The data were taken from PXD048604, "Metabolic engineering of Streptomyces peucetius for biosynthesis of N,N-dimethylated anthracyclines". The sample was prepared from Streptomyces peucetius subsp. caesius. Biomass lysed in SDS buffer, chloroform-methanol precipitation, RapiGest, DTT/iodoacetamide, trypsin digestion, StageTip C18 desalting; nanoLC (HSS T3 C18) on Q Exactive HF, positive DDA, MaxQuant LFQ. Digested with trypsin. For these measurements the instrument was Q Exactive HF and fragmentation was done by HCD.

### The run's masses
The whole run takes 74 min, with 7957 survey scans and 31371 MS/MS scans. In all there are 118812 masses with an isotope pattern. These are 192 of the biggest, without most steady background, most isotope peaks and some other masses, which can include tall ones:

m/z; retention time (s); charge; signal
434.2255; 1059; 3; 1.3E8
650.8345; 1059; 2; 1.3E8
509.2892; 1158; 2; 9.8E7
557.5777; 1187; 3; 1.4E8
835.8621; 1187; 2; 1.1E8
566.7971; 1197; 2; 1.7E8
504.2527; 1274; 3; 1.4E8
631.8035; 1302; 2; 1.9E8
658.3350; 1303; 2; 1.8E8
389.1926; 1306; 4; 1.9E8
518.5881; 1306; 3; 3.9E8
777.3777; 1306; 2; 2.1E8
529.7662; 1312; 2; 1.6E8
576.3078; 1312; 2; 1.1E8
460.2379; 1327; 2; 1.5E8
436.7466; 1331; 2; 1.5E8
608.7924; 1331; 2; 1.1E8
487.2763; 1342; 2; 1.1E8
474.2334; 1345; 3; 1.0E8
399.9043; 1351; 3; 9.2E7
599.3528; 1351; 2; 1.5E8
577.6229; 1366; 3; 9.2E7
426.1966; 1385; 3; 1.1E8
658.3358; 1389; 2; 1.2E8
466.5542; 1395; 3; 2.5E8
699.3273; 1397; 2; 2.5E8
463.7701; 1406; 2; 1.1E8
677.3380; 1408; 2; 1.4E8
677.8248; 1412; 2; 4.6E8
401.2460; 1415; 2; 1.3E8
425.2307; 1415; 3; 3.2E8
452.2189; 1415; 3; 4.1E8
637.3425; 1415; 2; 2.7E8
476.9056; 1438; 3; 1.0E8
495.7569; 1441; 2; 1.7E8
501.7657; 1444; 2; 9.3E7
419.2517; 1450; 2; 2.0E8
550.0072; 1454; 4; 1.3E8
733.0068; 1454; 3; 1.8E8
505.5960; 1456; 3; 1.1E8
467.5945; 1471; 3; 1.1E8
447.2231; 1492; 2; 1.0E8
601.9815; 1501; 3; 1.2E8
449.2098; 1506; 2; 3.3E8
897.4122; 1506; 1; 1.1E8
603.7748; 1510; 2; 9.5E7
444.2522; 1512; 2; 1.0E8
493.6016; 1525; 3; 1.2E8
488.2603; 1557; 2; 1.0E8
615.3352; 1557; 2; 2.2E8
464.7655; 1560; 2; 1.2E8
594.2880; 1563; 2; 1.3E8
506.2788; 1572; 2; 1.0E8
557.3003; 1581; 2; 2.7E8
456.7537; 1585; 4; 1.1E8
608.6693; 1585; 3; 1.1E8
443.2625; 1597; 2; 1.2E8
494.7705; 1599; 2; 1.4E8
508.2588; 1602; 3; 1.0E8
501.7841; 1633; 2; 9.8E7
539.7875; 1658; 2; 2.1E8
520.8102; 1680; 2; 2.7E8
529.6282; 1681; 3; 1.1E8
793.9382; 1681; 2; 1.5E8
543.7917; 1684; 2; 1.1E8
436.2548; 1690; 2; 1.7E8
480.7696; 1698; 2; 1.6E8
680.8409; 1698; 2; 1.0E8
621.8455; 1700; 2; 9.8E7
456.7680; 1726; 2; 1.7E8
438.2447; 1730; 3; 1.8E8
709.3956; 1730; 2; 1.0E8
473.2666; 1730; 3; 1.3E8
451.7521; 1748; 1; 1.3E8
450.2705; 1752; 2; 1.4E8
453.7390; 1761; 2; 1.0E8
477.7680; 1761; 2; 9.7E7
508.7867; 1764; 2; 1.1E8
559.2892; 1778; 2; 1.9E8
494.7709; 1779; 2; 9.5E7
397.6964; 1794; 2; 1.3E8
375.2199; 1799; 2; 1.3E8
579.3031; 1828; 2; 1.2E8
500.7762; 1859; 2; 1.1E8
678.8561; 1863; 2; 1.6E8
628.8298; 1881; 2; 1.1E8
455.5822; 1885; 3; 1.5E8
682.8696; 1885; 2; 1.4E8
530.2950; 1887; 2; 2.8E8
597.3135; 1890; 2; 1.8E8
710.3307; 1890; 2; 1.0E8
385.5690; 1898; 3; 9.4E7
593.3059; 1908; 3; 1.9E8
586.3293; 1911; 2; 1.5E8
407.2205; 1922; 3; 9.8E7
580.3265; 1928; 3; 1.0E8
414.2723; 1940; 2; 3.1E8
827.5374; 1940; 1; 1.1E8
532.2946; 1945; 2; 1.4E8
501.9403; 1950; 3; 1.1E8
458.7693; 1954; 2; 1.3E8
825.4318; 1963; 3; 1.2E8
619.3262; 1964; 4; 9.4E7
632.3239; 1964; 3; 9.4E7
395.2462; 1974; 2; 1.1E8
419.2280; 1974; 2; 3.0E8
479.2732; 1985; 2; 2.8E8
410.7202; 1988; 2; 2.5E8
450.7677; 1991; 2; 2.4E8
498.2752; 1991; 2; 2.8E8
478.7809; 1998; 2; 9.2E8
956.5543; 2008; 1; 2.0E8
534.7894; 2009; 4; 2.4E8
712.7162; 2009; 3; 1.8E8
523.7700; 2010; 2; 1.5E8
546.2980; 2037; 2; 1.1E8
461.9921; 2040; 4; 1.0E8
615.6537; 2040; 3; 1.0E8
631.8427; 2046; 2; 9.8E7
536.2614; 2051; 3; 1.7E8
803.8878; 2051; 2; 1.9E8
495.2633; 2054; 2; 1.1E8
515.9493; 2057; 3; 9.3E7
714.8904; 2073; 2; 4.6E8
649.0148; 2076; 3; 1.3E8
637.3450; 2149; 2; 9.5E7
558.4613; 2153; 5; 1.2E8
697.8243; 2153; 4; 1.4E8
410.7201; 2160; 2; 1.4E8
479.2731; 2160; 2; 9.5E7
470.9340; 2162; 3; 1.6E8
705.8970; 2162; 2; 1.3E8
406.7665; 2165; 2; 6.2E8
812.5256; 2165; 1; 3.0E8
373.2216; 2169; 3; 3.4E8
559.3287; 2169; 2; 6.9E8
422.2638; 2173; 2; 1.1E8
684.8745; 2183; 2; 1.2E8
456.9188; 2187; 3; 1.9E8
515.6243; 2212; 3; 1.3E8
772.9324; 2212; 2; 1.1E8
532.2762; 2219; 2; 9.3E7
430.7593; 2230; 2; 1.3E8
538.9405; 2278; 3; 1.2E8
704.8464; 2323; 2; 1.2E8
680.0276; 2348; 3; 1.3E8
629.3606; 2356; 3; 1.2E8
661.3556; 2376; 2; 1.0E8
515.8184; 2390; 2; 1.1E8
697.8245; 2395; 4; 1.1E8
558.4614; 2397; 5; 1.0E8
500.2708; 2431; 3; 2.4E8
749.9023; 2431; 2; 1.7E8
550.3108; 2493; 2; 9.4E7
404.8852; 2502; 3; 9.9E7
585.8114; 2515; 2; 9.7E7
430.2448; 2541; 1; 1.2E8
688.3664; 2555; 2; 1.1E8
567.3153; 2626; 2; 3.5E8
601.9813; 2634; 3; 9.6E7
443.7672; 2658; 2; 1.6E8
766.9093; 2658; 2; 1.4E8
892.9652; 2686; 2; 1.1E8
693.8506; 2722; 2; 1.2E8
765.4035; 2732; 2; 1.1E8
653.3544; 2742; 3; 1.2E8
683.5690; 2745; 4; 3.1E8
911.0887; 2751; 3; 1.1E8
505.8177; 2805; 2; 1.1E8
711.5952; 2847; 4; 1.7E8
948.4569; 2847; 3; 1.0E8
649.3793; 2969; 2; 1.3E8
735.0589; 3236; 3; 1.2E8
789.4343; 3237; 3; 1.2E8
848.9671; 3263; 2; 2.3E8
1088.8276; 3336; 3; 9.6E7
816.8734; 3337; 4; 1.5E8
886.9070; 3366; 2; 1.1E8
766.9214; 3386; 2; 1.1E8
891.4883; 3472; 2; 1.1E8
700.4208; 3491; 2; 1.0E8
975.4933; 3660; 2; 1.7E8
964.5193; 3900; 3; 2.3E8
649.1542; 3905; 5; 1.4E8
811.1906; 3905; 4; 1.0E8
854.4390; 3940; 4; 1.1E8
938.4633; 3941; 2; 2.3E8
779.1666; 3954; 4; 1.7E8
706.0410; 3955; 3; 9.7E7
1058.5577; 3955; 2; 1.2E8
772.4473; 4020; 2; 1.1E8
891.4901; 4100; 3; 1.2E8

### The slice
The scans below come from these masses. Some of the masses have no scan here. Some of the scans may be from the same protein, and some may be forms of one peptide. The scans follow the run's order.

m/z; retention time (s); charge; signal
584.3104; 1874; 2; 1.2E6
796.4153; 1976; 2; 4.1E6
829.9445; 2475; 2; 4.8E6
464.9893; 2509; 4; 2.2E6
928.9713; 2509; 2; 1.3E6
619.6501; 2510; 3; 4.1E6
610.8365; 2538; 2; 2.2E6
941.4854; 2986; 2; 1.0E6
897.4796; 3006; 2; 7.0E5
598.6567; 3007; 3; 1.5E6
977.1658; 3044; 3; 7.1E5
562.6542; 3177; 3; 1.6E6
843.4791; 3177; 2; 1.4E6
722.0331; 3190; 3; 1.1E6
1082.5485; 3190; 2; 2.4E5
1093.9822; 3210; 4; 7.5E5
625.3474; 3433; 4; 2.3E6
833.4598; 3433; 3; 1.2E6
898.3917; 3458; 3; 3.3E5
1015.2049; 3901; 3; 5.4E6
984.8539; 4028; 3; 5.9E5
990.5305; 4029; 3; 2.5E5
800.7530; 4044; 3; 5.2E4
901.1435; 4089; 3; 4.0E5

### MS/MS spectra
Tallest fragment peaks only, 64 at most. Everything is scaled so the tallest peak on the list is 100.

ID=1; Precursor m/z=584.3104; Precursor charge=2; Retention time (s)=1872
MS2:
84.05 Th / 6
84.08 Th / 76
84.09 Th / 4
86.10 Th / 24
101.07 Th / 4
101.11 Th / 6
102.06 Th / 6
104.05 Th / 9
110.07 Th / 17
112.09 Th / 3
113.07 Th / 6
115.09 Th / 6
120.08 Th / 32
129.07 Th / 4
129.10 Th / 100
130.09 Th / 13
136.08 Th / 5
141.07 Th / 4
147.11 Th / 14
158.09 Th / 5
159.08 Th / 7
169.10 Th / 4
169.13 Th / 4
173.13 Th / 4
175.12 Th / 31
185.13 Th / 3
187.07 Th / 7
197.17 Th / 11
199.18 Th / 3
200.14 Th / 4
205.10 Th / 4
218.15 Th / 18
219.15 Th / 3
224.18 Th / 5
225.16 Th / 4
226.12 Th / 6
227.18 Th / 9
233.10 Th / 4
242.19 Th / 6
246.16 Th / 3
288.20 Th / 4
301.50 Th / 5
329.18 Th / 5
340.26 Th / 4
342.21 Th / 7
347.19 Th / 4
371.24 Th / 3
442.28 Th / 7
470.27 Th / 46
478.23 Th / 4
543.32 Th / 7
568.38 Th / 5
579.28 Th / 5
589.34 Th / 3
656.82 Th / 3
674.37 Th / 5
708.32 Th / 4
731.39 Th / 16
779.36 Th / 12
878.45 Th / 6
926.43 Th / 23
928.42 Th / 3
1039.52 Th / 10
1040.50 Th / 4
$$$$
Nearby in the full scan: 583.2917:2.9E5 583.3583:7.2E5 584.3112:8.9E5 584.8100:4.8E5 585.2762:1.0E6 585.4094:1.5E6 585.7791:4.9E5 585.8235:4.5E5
Fragment assignments: 147.11 y1, 218.15 y2, 347.19 y3, 478.23 y4, 579.28 y5, 708.32 y6, 779.36 y7, 926.43 y8, 1039.52 y9, 242.19 b2, 589.34 b5, 129.10 y1-H2O, 130.09 y1-NH3, 200.14 y2-H2O, 329.18 y3-H2O, 224.18 b2-H2O, 225.16 b2-NH3, 371.24 b3-H2O, 442.28 b4-H2O, 101.11 a1, 84.05 Imm-E-H2O, 84.08 Imm-K-NH3, 86.10 Imm-L/I, 102.06 Imm-E, 104.05 Imm-M, 120.08 Imm-F
Putative peptide: KLFAETMEAK
Estimated probability: 99%
From: UvrABC system protein A (uvrA, A0ABY6I6B4)

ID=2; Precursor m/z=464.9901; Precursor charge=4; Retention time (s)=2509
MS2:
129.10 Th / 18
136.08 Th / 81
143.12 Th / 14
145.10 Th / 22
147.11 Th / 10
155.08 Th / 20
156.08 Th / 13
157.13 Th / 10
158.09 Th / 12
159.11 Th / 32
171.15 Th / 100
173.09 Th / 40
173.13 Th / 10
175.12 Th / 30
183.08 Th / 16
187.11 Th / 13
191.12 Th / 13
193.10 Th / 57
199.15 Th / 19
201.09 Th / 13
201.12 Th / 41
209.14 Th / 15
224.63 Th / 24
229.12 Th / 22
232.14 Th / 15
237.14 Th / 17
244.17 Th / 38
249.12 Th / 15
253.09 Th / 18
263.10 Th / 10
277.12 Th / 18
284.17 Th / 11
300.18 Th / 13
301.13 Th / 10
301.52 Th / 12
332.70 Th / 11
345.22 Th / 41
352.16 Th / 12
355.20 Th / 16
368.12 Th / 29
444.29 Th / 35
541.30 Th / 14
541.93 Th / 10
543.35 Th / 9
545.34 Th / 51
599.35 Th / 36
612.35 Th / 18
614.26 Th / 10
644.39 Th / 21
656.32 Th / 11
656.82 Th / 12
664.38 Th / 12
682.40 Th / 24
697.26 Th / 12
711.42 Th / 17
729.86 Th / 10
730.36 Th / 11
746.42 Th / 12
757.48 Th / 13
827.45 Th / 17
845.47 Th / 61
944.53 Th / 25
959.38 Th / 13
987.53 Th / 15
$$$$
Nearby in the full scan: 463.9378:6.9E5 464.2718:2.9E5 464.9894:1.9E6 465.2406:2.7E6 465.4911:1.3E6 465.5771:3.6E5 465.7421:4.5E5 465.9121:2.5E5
Fragment assignments: 175.12 y1, 232.14 y2, 345.22 y3, 444.29 y4, 545.34 y5, 682.40 y6, 845.47 y7, 944.53 y8, 541.30 y9++, 656.32 y11++, 729.86 y12++, 199.15 b2, 158.09 y1-NH3, 664.38 y6-H2O, 332.70 y6-H2O++, 827.45 y7-H2O, 171.15 a2, 173.09 int(EA-CO), 173.13 int(TV-CO), 183.08 int(EA-H2O), 201.09 int(EA), 201.12 int(TV), 209.14 int(HV-CO), 229.12 int(VE), 237.14 int(HV), 253.09 int(DH), 263.10 int(FD), 301.13 int(YH), 352.16 int(DHV), 368.12 int(DDH), 136.08 Imm-Y, 656.82 y11++ 13C, 730.36 y12++ 13C
Putative peptide: VVEAFDDHVYHTVIGR
Estimated probability: 99%
From: ParA family protein (OGH68_07655, A0ABY6IHD8)

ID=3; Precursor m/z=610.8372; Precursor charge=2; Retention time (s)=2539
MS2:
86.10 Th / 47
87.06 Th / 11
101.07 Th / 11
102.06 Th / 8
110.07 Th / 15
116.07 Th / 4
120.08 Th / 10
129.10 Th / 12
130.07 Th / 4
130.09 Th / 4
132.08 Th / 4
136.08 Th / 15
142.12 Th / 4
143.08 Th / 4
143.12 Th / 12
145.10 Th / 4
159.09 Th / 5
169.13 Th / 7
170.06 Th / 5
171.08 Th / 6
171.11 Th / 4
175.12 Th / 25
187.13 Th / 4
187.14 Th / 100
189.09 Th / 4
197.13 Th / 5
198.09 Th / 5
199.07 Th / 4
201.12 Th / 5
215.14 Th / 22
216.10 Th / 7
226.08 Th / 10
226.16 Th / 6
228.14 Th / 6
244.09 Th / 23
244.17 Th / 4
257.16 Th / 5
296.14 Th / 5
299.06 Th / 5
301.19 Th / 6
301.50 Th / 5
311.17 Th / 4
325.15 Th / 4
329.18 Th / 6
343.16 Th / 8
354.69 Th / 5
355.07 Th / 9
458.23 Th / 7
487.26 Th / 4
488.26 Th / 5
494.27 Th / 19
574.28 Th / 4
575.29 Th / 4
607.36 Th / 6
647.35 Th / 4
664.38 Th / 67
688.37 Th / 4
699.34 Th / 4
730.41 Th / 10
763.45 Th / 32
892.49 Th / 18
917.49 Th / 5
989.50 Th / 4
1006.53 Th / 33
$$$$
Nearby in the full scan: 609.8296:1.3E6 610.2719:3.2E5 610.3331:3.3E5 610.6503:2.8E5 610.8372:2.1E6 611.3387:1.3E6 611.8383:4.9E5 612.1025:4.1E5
Fragment assignments: 175.12 y1, 494.27 y4, 607.36 y5, 664.38 y6, 763.45 y7, 892.49 y8, 1006.53 y9, 215.14 b2, 329.18 b3, 458.23 b4, 257.16 y2-NH3, 647.35 y6-NH3, 989.50 y9-NH3, 197.13 b2-H2O, 311.17 b3-H2O, 187.14 a2, 301.19 a3, 143.12 int(GL-CO), 171.11 int(GL), 216.10 int(NE-CO), 226.08 int(NE-H2O), 228.14 int(LN), 244.09 int(NE), 343.16 int(NEV), 86.10 Imm-L/I, 87.06 Imm-N, 102.06 Imm-E, 136.08 Imm-Y
Putative peptide: TLNEVGLGYVR
Estimated probability: 99%
From: UvrABC system protein A (uvrA, A0ABY6I6B4)

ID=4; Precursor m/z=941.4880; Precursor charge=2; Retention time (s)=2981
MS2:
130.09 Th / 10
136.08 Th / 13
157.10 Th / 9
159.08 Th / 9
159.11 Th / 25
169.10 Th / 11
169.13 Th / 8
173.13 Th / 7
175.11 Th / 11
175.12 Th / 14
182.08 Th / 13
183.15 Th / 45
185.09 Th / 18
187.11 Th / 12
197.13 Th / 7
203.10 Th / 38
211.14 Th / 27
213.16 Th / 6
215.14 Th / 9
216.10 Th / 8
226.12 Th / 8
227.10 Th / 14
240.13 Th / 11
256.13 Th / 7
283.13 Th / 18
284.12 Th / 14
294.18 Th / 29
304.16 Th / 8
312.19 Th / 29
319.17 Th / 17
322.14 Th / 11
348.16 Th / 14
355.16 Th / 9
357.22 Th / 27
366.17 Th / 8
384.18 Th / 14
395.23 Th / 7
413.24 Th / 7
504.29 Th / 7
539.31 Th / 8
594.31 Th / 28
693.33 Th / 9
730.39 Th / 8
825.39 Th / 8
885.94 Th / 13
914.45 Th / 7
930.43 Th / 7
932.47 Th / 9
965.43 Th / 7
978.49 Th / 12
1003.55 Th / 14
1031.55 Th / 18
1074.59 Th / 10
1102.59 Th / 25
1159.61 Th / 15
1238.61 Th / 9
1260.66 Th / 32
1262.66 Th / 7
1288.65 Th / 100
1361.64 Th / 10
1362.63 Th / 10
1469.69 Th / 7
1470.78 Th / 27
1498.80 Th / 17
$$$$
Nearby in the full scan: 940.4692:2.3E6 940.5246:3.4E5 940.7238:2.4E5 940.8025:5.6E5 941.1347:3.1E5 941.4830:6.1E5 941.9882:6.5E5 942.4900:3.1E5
Fragment assignments: 182.08 y1, 283.13 y2, 384.18 y3, 594.31 y5, 504.29 b4, 730.39 b6, 932.47 b8, 1031.55 b9, 1102.59 b10, 1159.61 b11, 1288.65 b12, 1498.80 b14, 366.17 y3-H2O, 173.13 a2, 1260.66 a12, 284.12 int(GEP), 294.18 int(PIT-H2O), 312.19 int(PIT), 355.16 int(AGEP), 413.24 int(PITT), 136.08 Imm-Y
Putative peptide: TVRFPETTVAGEPITTY
Estimated probability: 99%
From: ParA family protein (OGH68_07655, A0ABY6IHD8)

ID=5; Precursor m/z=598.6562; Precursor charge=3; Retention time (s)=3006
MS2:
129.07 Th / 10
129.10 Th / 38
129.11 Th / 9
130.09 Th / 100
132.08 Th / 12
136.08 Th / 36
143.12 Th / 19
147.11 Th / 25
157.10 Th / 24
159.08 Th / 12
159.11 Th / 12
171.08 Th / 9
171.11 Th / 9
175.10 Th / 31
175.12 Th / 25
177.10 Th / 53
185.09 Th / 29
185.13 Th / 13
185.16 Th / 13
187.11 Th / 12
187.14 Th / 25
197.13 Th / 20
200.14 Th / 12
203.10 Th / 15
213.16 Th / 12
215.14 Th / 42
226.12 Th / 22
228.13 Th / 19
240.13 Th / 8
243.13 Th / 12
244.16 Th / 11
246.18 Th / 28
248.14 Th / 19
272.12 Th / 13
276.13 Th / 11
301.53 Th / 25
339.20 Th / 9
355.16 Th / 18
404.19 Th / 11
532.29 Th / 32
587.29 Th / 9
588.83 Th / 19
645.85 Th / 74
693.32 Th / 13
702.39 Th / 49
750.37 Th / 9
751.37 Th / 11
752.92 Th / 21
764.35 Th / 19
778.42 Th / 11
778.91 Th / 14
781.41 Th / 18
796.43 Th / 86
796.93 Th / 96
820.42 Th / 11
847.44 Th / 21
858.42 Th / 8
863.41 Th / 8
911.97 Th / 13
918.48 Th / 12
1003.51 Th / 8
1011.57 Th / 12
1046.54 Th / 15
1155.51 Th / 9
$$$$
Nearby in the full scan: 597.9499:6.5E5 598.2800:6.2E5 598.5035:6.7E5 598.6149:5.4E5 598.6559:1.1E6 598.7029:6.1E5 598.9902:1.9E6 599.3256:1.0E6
Fragment assignments: 175.12 y1, 751.37 y6, 532.29 y10++, 588.83 y11++, 645.85 y12++, 702.39 y13++, 752.92 y14++, 796.43 y15++, 203.10 b2, 847.44 y7-NH3, 918.48 y8-NH3, 1046.54 y10-NH3, 185.09 b2-H2O, 272.12 b3-H2O, 175.10 a2, 129.11 Imm-R, 136.08 Imm-Y, 796.93 y15++ 13C
Putative peptide: TTSTINLGAALAEYGRR
Estimated probability: 99%
From: ParA family protein (OGH68_07655, A0ABY6IHD8)

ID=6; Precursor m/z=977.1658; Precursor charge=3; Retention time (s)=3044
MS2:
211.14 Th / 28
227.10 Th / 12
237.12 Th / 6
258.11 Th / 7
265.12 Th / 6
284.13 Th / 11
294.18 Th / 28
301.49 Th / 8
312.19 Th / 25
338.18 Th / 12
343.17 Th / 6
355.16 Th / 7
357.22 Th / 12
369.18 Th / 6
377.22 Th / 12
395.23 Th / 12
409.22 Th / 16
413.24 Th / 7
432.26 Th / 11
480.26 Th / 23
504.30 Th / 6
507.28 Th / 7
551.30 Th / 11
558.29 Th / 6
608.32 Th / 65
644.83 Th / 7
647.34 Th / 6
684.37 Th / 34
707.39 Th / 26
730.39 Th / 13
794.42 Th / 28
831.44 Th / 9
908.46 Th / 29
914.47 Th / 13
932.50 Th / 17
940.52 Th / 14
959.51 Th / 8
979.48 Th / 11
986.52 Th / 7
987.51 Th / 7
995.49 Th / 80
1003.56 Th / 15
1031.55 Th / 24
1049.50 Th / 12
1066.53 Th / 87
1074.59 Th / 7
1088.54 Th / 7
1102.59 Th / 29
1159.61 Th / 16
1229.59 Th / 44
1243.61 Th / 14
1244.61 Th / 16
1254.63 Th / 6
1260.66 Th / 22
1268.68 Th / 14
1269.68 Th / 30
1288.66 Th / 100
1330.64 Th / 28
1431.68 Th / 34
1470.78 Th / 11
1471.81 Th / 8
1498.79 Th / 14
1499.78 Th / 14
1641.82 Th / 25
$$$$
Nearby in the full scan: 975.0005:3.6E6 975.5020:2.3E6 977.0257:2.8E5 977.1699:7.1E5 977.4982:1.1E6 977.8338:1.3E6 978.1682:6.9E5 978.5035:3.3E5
Against scan 4, the neutral mass is about 1047.51 Da heavier. The peaks in common include scan 4's b4, b6, b9, b10, b11, b12 and b14. Moved by the same mass: scan 4's y1 to 1229.59 (y12 here), y2 to 1330.64 (y13 here), y3 to 1431.68 (y14 here), y5 to 1641.82 (y16 here).
Fragment assignments: 338.18 y2, 409.22 y3, 480.26 y4, 551.30 y5, 608.32 y6, 707.39 y7, 794.42 y8, 908.46 y9, 995.49 y10, 1066.53 y11, 1229.59 y12, 1330.64 y13, 1431.68 y14, 1641.82 y16, 357.22 b3, 504.30 b4, 730.39 b6, 831.44 b7, 932.50 b8, 1031.55 b9, 1102.59 b10, 1159.61 b11, 1288.66 b12, 644.83 b12++, 1498.79 b14, 1049.50 y11-NH3, 914.47 b8-H2O, 507.28 b9-H2O++, 1003.56 a9, 1074.59 a10, 1260.66 a12, 211.14 int(PI), 227.10 int(PE), 237.12 int(TY-CO), 258.11 int(AGE), 265.12 int(TY), 284.13 int(GEP), 294.18 int(PIT-H2O), 312.19 int(PIT), 355.16 int(AGEP), 413.24 int(PITT), 647.34 int(PITTYA)
Putative peptide: TVRFPETTVAGEPITTYASNSVGAAAYR
Estimated probability: 99%
From: ParA family protein (OGH68_07655, A0ABY6IHD8)

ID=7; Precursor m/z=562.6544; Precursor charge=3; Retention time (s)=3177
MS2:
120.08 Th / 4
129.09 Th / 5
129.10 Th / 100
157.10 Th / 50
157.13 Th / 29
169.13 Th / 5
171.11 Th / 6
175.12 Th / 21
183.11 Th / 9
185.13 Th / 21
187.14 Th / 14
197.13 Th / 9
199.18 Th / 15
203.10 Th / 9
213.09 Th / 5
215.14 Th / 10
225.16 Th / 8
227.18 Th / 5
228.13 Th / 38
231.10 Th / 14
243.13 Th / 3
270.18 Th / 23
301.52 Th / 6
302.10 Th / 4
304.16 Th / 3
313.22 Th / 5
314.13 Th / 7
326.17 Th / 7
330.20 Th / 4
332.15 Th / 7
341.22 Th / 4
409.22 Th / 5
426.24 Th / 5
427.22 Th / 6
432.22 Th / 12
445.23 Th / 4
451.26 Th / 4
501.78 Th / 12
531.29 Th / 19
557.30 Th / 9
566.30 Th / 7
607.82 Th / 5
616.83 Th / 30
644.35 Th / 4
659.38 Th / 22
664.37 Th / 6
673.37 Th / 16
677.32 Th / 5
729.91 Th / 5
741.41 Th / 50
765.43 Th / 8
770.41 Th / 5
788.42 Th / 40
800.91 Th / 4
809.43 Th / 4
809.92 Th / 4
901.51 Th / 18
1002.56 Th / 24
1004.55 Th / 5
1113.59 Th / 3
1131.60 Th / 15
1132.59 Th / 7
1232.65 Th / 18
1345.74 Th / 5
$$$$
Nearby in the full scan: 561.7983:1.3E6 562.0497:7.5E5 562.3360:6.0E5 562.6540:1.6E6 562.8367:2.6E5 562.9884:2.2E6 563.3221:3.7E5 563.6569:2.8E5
Fragment assignments: 175.12 y1, 304.16 y2, 432.22 y3, 531.29 y4, 659.38 y5, 330.20 y5++, 788.42 y6, 901.51 y7, 451.26 y7++, 1002.56 y8, 501.78 y8++, 1131.60 y9, 566.30 y9++, 1232.65 y10, 616.83 y10++, 1345.74 y11, 673.37 y11++, 765.43 y13++, 157.10 b2, 228.13 b3, 341.22 b4, 770.41 y6-H2O, 1113.59 y9-H2O, 557.30 y9-H2O++, 607.82 y10-H2O++, 664.37 y11-H2O++, 129.10 a2, 313.22 a4, 157.13 int(AL-CO), 171.11 int(VA), 185.13 int(AL), 187.14 int(LT-CO), 197.13 int(LT-H2O), 199.18 int(LL-CO), 203.10 int(TE-CO), 213.09 int(TE-H2O), 215.14 int(LT), 227.18 int(LL), 231.10 int(TE), 243.13 int(IE), 314.13 int(TET-H2O), 332.15 int(TET), 445.23 int(LTET)
Putative peptide: GVALLTETIEKVQER
Estimated probability: 99%
From: ParA family protein (OGH68_07655, A0ABY6IHD8)

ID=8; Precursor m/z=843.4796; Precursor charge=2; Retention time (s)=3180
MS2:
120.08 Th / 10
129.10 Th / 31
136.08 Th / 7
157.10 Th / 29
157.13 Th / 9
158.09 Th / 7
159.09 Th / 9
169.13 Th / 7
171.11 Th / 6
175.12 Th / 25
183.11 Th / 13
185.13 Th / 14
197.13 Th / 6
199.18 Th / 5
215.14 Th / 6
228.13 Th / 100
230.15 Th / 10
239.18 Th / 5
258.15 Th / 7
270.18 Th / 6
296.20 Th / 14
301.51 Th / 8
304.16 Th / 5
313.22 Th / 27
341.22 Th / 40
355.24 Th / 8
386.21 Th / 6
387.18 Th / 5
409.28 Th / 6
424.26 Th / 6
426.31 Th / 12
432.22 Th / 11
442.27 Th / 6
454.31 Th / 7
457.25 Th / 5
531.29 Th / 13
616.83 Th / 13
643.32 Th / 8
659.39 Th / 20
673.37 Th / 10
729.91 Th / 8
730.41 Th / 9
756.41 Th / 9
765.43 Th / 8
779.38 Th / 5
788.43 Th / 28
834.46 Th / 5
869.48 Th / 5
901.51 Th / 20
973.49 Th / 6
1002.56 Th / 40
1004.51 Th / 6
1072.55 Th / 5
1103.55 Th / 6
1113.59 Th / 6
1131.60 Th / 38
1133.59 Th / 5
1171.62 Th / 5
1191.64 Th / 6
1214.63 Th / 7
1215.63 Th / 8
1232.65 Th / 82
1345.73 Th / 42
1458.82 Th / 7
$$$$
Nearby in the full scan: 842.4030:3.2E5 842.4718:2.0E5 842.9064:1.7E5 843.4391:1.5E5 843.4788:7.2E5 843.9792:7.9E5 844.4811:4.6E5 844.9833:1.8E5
The same neutral mass as scan 7, at another charge and at about the same time. Shared peaks include that scan's y7, y8, y9, y10, y10++, y11, y11++ and y13++.
Fragment assignments: 175.12 y1, 304.16 y2, 432.22 y3, 531.29 y4, 659.39 y5, 788.43 y6, 901.51 y7, 1002.56 y8, 1131.60 y9, 1232.65 y10, 616.83 y10++, 1345.73 y11, 673.37 y11++, 1458.82 y12, 729.91 y12++, 765.43 y13++, 157.10 b2, 228.13 b3, 341.22 b4, 454.31 b5, 158.09 y1-NH3, 1113.59 y9-H2O, 1214.63 y10-H2O, 1215.63 y10-NH3, 129.10 a2, 313.22 a4, 426.31 a5, 157.13 int(AL-CO), 171.11 int(VA), 185.13 int(AL), 197.13 int(LT-H2O), 215.14 int(LT), 230.15 int(EK-CO), 258.15 int(EK), 730.41 y12++ 13C
Putative peptide: GVALLTETIEKVQER
Estimated probability: 99%
From: ParA family protein (OGH68_07655, A0ABY6IHD8)

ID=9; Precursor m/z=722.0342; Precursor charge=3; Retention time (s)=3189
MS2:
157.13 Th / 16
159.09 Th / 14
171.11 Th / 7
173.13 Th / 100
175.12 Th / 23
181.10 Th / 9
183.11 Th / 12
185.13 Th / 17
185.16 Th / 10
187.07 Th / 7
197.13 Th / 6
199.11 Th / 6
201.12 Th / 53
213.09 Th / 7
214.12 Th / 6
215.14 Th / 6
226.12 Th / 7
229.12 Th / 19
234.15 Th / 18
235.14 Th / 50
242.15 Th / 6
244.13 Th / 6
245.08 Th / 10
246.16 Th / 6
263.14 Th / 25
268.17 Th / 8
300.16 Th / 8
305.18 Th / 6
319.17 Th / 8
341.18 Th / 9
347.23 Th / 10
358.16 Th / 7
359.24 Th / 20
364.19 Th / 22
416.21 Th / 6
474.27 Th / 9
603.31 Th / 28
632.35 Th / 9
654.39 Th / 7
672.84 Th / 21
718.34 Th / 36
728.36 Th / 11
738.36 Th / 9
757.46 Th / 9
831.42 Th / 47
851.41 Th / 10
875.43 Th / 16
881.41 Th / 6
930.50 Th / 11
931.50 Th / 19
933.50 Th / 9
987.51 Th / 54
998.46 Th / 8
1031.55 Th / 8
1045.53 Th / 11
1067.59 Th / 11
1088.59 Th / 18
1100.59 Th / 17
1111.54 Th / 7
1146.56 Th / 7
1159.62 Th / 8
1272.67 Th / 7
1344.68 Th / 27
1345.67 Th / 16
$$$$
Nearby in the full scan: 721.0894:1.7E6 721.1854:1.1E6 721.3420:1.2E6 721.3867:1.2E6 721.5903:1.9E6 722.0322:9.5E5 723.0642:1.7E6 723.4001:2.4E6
Fragment assignments: 234.15 y2, 347.23 y3, 738.36 y6, 875.43 y7, 1045.53 y9, 1344.68 y12, 672.84 y12++, 851.41 y15++, 201.12 b2, 364.19 b3, 728.36 y13-H2O++, 183.11 b2-H2O, 173.13 a2, 300.16 int(PTT), 358.16 int(LDE)
Putative peptide: TVYVLDEPTTGLHFEDISK
Estimated probability: 99%
From: UvrABC system protein A (uvrA, A0ABY6I6B4)

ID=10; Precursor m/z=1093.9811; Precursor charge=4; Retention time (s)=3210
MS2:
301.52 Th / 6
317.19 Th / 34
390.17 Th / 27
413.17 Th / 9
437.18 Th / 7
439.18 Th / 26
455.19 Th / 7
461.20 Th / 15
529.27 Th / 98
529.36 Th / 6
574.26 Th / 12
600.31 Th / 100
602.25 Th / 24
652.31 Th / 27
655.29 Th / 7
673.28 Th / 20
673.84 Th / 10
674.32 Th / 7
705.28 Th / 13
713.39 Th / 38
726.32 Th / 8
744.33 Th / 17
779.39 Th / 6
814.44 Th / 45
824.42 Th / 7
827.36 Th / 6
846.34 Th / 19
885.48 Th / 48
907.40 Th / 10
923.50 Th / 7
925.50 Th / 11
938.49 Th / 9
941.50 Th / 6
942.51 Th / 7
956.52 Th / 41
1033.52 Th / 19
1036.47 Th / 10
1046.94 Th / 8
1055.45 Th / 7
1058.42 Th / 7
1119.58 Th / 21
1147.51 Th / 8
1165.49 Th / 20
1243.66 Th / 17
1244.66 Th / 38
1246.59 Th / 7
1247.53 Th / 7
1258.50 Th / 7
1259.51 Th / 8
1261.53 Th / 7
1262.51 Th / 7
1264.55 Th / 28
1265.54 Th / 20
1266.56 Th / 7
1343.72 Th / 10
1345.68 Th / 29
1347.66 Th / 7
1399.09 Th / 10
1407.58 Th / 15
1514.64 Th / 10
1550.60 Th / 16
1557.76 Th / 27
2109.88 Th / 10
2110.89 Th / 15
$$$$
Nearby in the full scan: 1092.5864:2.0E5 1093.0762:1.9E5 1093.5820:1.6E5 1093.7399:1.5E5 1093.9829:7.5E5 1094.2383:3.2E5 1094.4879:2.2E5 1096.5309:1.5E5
Fragment assignments: 317.19 y3, 529.27 y5, 600.31 y6, 713.39 y7, 814.44 y8, 885.48 y9, 956.52 y10, 1119.58 y11, 1345.68 y13, 1557.76 y15, 1036.47 y28+++, 455.19 b4, 602.25 b5, 744.33 b7, 907.40 b8, 1165.49 b10, 1264.55 b11, 2109.88 b18, 1055.45 b18++, 1261.53 b22++, 1407.58 b24++, 938.49 y10-H2O, 437.18 b4-H2O, 655.29 b6-H2O, 726.32 b7-H2O, 390.17 int(YEP), 413.17 int(PDAE), 439.18 int(EPDP), 461.20 int(PEYA), 705.28 int(PDAEYE), 2110.89 b18 13C
Putative peptide: ESTHFAAYEEVPEGHFYDPDAEYEPDPEYAATLAPDAAR selected as M+2
Estimated probability: 90%
From: ParA family protein (OGH68_07655, A0ABY6IHD8)

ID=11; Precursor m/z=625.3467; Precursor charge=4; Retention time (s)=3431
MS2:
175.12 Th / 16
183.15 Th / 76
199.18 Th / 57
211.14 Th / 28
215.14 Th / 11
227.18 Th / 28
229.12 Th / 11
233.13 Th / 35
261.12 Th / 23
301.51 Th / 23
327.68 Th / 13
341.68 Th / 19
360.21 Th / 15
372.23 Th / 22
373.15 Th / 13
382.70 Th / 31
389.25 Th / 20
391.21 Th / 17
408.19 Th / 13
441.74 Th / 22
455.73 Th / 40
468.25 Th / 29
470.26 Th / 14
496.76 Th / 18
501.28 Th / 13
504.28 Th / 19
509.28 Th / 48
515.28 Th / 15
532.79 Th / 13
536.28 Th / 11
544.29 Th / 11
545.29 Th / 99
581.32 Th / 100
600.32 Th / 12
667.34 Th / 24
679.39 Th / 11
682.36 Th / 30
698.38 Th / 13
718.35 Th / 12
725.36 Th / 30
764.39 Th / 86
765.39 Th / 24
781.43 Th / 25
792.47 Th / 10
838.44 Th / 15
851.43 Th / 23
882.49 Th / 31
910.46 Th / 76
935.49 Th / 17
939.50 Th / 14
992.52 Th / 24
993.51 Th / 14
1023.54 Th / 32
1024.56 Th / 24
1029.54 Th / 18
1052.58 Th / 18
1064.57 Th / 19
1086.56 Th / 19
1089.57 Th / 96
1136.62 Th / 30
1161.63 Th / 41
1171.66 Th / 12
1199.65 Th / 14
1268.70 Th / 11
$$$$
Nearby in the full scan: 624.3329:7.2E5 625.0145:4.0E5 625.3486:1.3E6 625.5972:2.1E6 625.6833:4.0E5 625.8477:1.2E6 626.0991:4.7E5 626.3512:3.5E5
Fragment assignments: 372.23 y4, 509.28 y5, 725.36 y7, 838.44 y8, 935.49 y9, 468.25 y9++, 992.52 y10, 496.76 y10++, 1089.57 y11, 545.29 y11++, 679.39 b7, 792.47 b8, 1052.58 b10, 1199.65 b11, 600.32 b11++, 536.28 y11-H2O++, 1171.66 a11, 408.19 int(PYF)
Putative peptide: IGPTGRPLPYFPIPGPLTDHGPAK
Estimated probability: 90%
From: ParA family protein (OGH68_07655, A0ABY6IHD8)

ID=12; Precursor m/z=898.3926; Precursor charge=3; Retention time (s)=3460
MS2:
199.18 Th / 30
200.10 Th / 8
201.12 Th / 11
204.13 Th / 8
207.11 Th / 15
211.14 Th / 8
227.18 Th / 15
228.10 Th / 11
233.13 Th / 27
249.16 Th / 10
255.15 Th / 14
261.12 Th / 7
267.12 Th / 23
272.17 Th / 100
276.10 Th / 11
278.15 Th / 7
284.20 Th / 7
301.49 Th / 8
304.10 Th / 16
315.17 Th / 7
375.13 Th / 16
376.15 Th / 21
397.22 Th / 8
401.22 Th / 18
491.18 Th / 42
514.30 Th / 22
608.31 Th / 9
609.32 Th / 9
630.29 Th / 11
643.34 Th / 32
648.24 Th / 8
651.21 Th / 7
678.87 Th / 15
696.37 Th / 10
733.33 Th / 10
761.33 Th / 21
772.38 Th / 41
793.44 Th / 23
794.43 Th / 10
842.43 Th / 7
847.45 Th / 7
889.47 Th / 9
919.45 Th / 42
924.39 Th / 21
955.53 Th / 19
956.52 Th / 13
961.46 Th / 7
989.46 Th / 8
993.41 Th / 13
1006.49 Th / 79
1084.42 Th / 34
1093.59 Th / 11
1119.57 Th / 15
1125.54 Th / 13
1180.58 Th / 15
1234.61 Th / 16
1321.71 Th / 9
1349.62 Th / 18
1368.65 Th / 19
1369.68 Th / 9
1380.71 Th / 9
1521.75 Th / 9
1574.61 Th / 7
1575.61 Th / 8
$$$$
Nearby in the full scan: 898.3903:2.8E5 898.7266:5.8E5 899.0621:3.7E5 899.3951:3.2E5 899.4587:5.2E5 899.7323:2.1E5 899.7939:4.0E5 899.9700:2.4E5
Fragment assignments: 272.17 y2, 401.22 y3, 514.30 y4, 643.34 y5, 772.38 y6, 919.45 y7, 1006.49 y8, 1119.57 y9, 1234.61 y10, 1349.62 y11, 648.24 b5, 761.33 b6, 924.39 b7, 1084.42 b8, 1574.61 b12, 255.15 y2-NH3, 989.46 y8-NH3, 267.12 a2, 733.33 a6, 201.12 int(LS), 233.13 int(PY-CO), 261.12 int(PY), 376.15 int(PYD), 491.18 int(PYDD), 1575.61 b12 13C
Putative peptide: MYSEHLYC(cam)PYDDLSFEELEPR
Estimated probability: 99%
From: UvrABC system protein A (uvrA, A0ABY6I6B4)

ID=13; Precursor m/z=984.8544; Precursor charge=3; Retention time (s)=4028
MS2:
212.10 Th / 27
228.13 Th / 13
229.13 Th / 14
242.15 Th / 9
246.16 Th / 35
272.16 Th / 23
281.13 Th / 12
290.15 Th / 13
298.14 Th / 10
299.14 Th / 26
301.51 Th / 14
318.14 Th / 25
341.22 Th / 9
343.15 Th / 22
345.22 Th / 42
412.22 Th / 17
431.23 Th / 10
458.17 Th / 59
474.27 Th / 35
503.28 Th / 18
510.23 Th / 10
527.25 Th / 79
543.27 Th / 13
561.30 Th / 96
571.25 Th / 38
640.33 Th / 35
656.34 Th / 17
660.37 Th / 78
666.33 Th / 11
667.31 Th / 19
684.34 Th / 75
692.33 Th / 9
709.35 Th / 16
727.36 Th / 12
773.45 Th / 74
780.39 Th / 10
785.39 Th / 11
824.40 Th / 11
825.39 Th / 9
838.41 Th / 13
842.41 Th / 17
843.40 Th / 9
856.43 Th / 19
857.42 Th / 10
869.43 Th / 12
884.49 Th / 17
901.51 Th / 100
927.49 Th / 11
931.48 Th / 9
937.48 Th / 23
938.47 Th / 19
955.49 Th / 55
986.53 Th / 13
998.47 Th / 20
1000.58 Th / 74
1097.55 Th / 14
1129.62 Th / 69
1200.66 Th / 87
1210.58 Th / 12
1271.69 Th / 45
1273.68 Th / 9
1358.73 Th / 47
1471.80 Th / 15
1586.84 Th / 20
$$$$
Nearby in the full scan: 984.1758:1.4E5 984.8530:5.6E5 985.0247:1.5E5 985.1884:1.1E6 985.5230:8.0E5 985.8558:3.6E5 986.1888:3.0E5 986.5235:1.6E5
Fragment assignments: 246.16 y2, 345.22 y3, 474.27 y4, 561.30 y5, 660.37 y6, 773.45 y7, 901.51 y8, 1000.58 y9, 1129.62 y10, 1200.66 y11, 1271.69 y12, 1358.73 y13, 1586.84 y15, 927.49 y26+++, 272.16 b3, 842.41 b8, 955.49 b9, 229.13 y2-NH3, 884.49 y8-NH3, 824.40 b8-H2O, 937.48 b9-H2O, 938.47 b9-NH3, 212.10 int(PN), 228.13 int(NI), 242.15 int(QL), 281.13 int(PSN-H2O), 299.14 int(PSN), 341.22 int(VQL), 343.15 int(PNM), 412.22 int(LPSN), 458.17 int(PNMD), 527.25 int(PSNID), 571.25 int(PNMDL), 640.33 int(PSNIDL), 684.34 int(PNMDLL)
Putative peptide: TAVPNMDLLPSNIDLSAAEVQLVSEVAR
Estimated probability: 99%
From: ParA family protein (OGH68_07655, A0ABY6IHD8)

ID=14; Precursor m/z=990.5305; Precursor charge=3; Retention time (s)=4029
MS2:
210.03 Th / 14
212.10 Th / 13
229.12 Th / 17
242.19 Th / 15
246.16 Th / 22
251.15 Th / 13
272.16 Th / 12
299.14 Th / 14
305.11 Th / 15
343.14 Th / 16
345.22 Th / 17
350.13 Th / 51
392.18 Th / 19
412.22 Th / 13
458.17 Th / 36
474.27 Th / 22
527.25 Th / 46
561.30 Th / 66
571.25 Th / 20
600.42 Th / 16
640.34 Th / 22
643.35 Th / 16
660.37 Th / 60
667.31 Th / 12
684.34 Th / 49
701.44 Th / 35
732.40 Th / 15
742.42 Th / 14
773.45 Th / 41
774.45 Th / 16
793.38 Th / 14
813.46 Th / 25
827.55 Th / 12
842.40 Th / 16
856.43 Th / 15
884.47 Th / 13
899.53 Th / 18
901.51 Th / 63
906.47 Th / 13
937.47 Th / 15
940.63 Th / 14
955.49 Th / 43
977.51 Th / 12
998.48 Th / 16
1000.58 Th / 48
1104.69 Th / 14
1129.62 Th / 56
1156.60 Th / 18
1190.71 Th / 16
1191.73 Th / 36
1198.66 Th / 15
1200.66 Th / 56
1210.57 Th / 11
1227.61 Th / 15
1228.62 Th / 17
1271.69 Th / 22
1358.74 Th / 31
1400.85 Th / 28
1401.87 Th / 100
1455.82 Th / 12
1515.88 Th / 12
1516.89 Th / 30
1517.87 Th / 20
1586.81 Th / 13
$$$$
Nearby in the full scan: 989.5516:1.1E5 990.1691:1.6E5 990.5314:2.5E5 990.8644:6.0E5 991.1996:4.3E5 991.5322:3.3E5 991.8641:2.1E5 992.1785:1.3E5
Fragment assignments: 246.16 y2, 345.22 y3, 474.27 y4, 561.30 y5, 660.37 y6, 773.45 y7, 901.51 y8, 1000.58 y9, 1129.62 y10, 1200.66 y11, 1271.69 y12, 1358.74 y13, 1586.81 y15, 272.16 b3, 842.40 b8, 955.49 b9, 229.12 y4-NH3++, 643.35 y6-NH3, 884.47 y8-NH3, 937.47 b9-H2O, 212.10 int(PN), 343.14 int(PNM), 458.17 int(PNMD), 571.25 int(PNMDL), 684.34 int(PNMDLL)
Putative peptide: TAVPNMDLLP(ox)SNIDLSAAEVQLVSEVAR selected as M+1
Estimated probability: 55%
Runners-up: TAVPNM(ox)DLLPSNIDLSAAEVQLVSEVAR selected as M+1 (confidence 25%)
From: ParA family protein (OGH68_07655, A0ABY6IHD8)

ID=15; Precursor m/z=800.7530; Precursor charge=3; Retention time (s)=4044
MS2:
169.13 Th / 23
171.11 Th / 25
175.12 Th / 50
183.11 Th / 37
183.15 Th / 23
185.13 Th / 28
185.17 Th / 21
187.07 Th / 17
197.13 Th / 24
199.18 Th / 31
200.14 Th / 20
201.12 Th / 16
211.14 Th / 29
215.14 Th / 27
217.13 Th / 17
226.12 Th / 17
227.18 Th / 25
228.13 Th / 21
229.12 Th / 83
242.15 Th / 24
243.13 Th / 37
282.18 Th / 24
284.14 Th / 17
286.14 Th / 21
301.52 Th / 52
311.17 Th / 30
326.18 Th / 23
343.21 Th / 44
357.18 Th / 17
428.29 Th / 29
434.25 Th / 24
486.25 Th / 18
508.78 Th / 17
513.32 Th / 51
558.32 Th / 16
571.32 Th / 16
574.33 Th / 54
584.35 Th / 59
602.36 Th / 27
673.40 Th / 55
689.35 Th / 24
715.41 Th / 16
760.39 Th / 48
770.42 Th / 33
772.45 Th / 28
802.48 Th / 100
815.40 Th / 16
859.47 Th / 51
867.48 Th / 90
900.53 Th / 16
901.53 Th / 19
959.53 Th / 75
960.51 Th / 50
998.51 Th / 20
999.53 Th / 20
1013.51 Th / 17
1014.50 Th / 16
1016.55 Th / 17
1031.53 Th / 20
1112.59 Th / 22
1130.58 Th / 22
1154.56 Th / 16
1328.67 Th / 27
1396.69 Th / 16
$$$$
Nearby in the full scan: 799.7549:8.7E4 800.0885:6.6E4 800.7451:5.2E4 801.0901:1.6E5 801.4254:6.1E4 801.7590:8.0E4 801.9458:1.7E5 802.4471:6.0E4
Fragment assignments: 175.12 y1, 343.21 y3, 513.32 y5, 584.35 y6, 770.42 y7, 867.48 y8, 434.25 y8++, 998.51 y9, 227.18 b2, 326.18 y3-NH3, 199.18 a2, 242.15 int(GLA), 282.18 int(LPA), 286.14 int(IDG), 357.18 int(DGLA)
Putative peptide: LIDGLAQALGFSTDMPWAGLPAR
Estimated probability: 90%
From: UvrABC system protein A (uvrA, A0ABY6I6B4)

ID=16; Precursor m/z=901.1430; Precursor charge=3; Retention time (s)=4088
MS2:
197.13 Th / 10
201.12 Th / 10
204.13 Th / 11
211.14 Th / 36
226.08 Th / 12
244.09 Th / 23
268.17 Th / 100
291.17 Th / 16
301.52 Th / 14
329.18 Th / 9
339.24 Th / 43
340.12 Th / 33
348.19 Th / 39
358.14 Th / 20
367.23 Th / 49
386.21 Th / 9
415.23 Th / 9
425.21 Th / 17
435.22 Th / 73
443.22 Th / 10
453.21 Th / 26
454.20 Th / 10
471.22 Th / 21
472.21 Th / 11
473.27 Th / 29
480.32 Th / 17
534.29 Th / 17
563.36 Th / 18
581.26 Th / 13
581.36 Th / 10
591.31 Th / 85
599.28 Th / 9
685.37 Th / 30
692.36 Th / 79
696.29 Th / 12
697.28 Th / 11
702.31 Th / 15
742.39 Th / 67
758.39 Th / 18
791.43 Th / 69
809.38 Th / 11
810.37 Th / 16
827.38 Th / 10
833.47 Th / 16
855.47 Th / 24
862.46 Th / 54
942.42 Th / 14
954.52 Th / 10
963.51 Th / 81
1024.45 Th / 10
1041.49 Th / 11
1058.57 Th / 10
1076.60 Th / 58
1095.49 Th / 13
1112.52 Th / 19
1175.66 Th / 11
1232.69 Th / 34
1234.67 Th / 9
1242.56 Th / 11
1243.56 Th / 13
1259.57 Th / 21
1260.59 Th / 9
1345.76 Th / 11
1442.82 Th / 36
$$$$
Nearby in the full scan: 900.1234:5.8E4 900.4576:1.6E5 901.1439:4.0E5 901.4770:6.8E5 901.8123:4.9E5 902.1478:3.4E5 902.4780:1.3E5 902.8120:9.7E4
Fragment assignments: 204.13 y2, 291.17 y3, 348.19 y4, 435.22 y5, 534.29 y6, 591.31 y7, 692.36 y8, 791.43 y9, 862.46 y10, 963.51 y11, 1076.60 y12, 1175.66 y13, 1232.69 y14, 1345.76 y15, 1442.82 y16, 244.09 b2, 358.14 b3, 471.22 b4, 599.28 b5, 827.38 b7, 942.42 b8, 1041.49 b9, 1112.52 b10, 226.08 b2-H2O, 340.12 b3-H2O, 453.21 b4-H2O, 581.26 b5-H2O, 696.29 b6-H2O, 697.28 b6-NH3, 809.38 b7-H2O, 810.37 b7-NH3, 1024.45 b9-NH3, 1095.49 b10-NH3, 1242.56 b11-NH3, 201.12 int(VT), 211.14 int(PL), 268.17 int(PLG), 329.18 int(AVTG), 367.23 int(PLGV), 443.22 int(DIDV), 480.32 int(PLGVL), 581.36 int(PLGVLT), 1243.56 b11-NH3 13C
Putative peptide: ENNLQDIDVAFPLGVLTAVTGVSGSGK
Estimated probability: 99%
From: UvrABC system protein A (uvrA, A0ABY6I6B4)

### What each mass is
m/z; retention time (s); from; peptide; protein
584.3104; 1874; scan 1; KLFAETMEAK; uvrA
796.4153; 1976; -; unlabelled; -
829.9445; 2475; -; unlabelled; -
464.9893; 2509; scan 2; VVEAFDDHVYHTVIGR; ParA family protein (A0ABY6IHD8)
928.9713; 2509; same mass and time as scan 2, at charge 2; VVEAFDDHVYHTVIGR; ParA family protein (A0ABY6IHD8)
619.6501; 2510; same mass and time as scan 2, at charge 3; VVEAFDDHVYHTVIGR; ParA family protein (A0ABY6IHD8)
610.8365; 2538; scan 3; TLNEVGLGYVR; uvrA
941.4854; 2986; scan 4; TVRFPETTVAGEPITTY; ParA family protein (A0ABY6IHD8)
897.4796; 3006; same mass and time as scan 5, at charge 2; TTSTINLGAALAEYGRR; ParA family protein (A0ABY6IHD8)
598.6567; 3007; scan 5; TTSTINLGAALAEYGRR; ParA family protein (A0ABY6IHD8)
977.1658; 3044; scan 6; TVRFPETTVAGEPITTYASNSVGAAAYR; ParA family protein (A0ABY6IHD8)
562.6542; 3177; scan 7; GVALLTETIEKVQER; ParA family protein (A0ABY6IHD8)
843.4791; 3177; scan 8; GVALLTETIEKVQER; ParA family protein (A0ABY6IHD8)
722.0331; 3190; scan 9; TVYVLDEPTTGLHFEDISK; uvrA
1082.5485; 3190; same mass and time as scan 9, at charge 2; TVYVLDEPTTGLHFEDISK; uvrA
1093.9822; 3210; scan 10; ESTHFAAYEEVPEGHFYDPDAEYEPDPEYAATLAPDAAR selected as M+2; ParA family protein (A0ABY6IHD8)
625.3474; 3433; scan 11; IGPTGRPLPYFPIPGPLTDHGPAK; ParA family protein (A0ABY6IHD8)
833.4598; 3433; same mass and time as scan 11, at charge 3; IGPTGRPLPYFPIPGPLTDHGPAK; ParA family protein (A0ABY6IHD8)
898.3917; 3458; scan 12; MYSEHLYC(cam)PYDDLSFEELEPR; uvrA
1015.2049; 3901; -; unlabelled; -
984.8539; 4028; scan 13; TAVPNMDLLPSNIDLSAAEVQLVSEVAR; ParA family protein (A0ABY6IHD8)
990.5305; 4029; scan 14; TAVPNMDLLP(ox)SNIDLSAAEVQLVSEVAR selected as M+1 (site uncertain); ParA family protein (A0ABY6IHD8)
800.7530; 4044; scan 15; LIDGLAQALGFSTDMPWAGLPAR; uvrA
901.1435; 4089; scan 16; ENNLQDIDVAFPLGVLTAVTGVSGSGK; uvrA

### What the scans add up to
- Scans 1, 3, 9, 12, 15 and 16: 6 peptides of UvrABC system protein A (uvrA, A0ABY6I6B4). These scans cover residues 250-270, 326-348, 626-652, 718-727, 817-827 and 857-875 of its 991 residues.
- Scans 2, 4, 5, 6, 7, 8, 10, 11, 13 and 14: 8 peptides of ParA family protein (OGH68_07655, A0ABY6IHD8). These scans cover residues 61-99, 105-128, 142-158, 203-230, 283-297 and 326-369 of its 382 residues.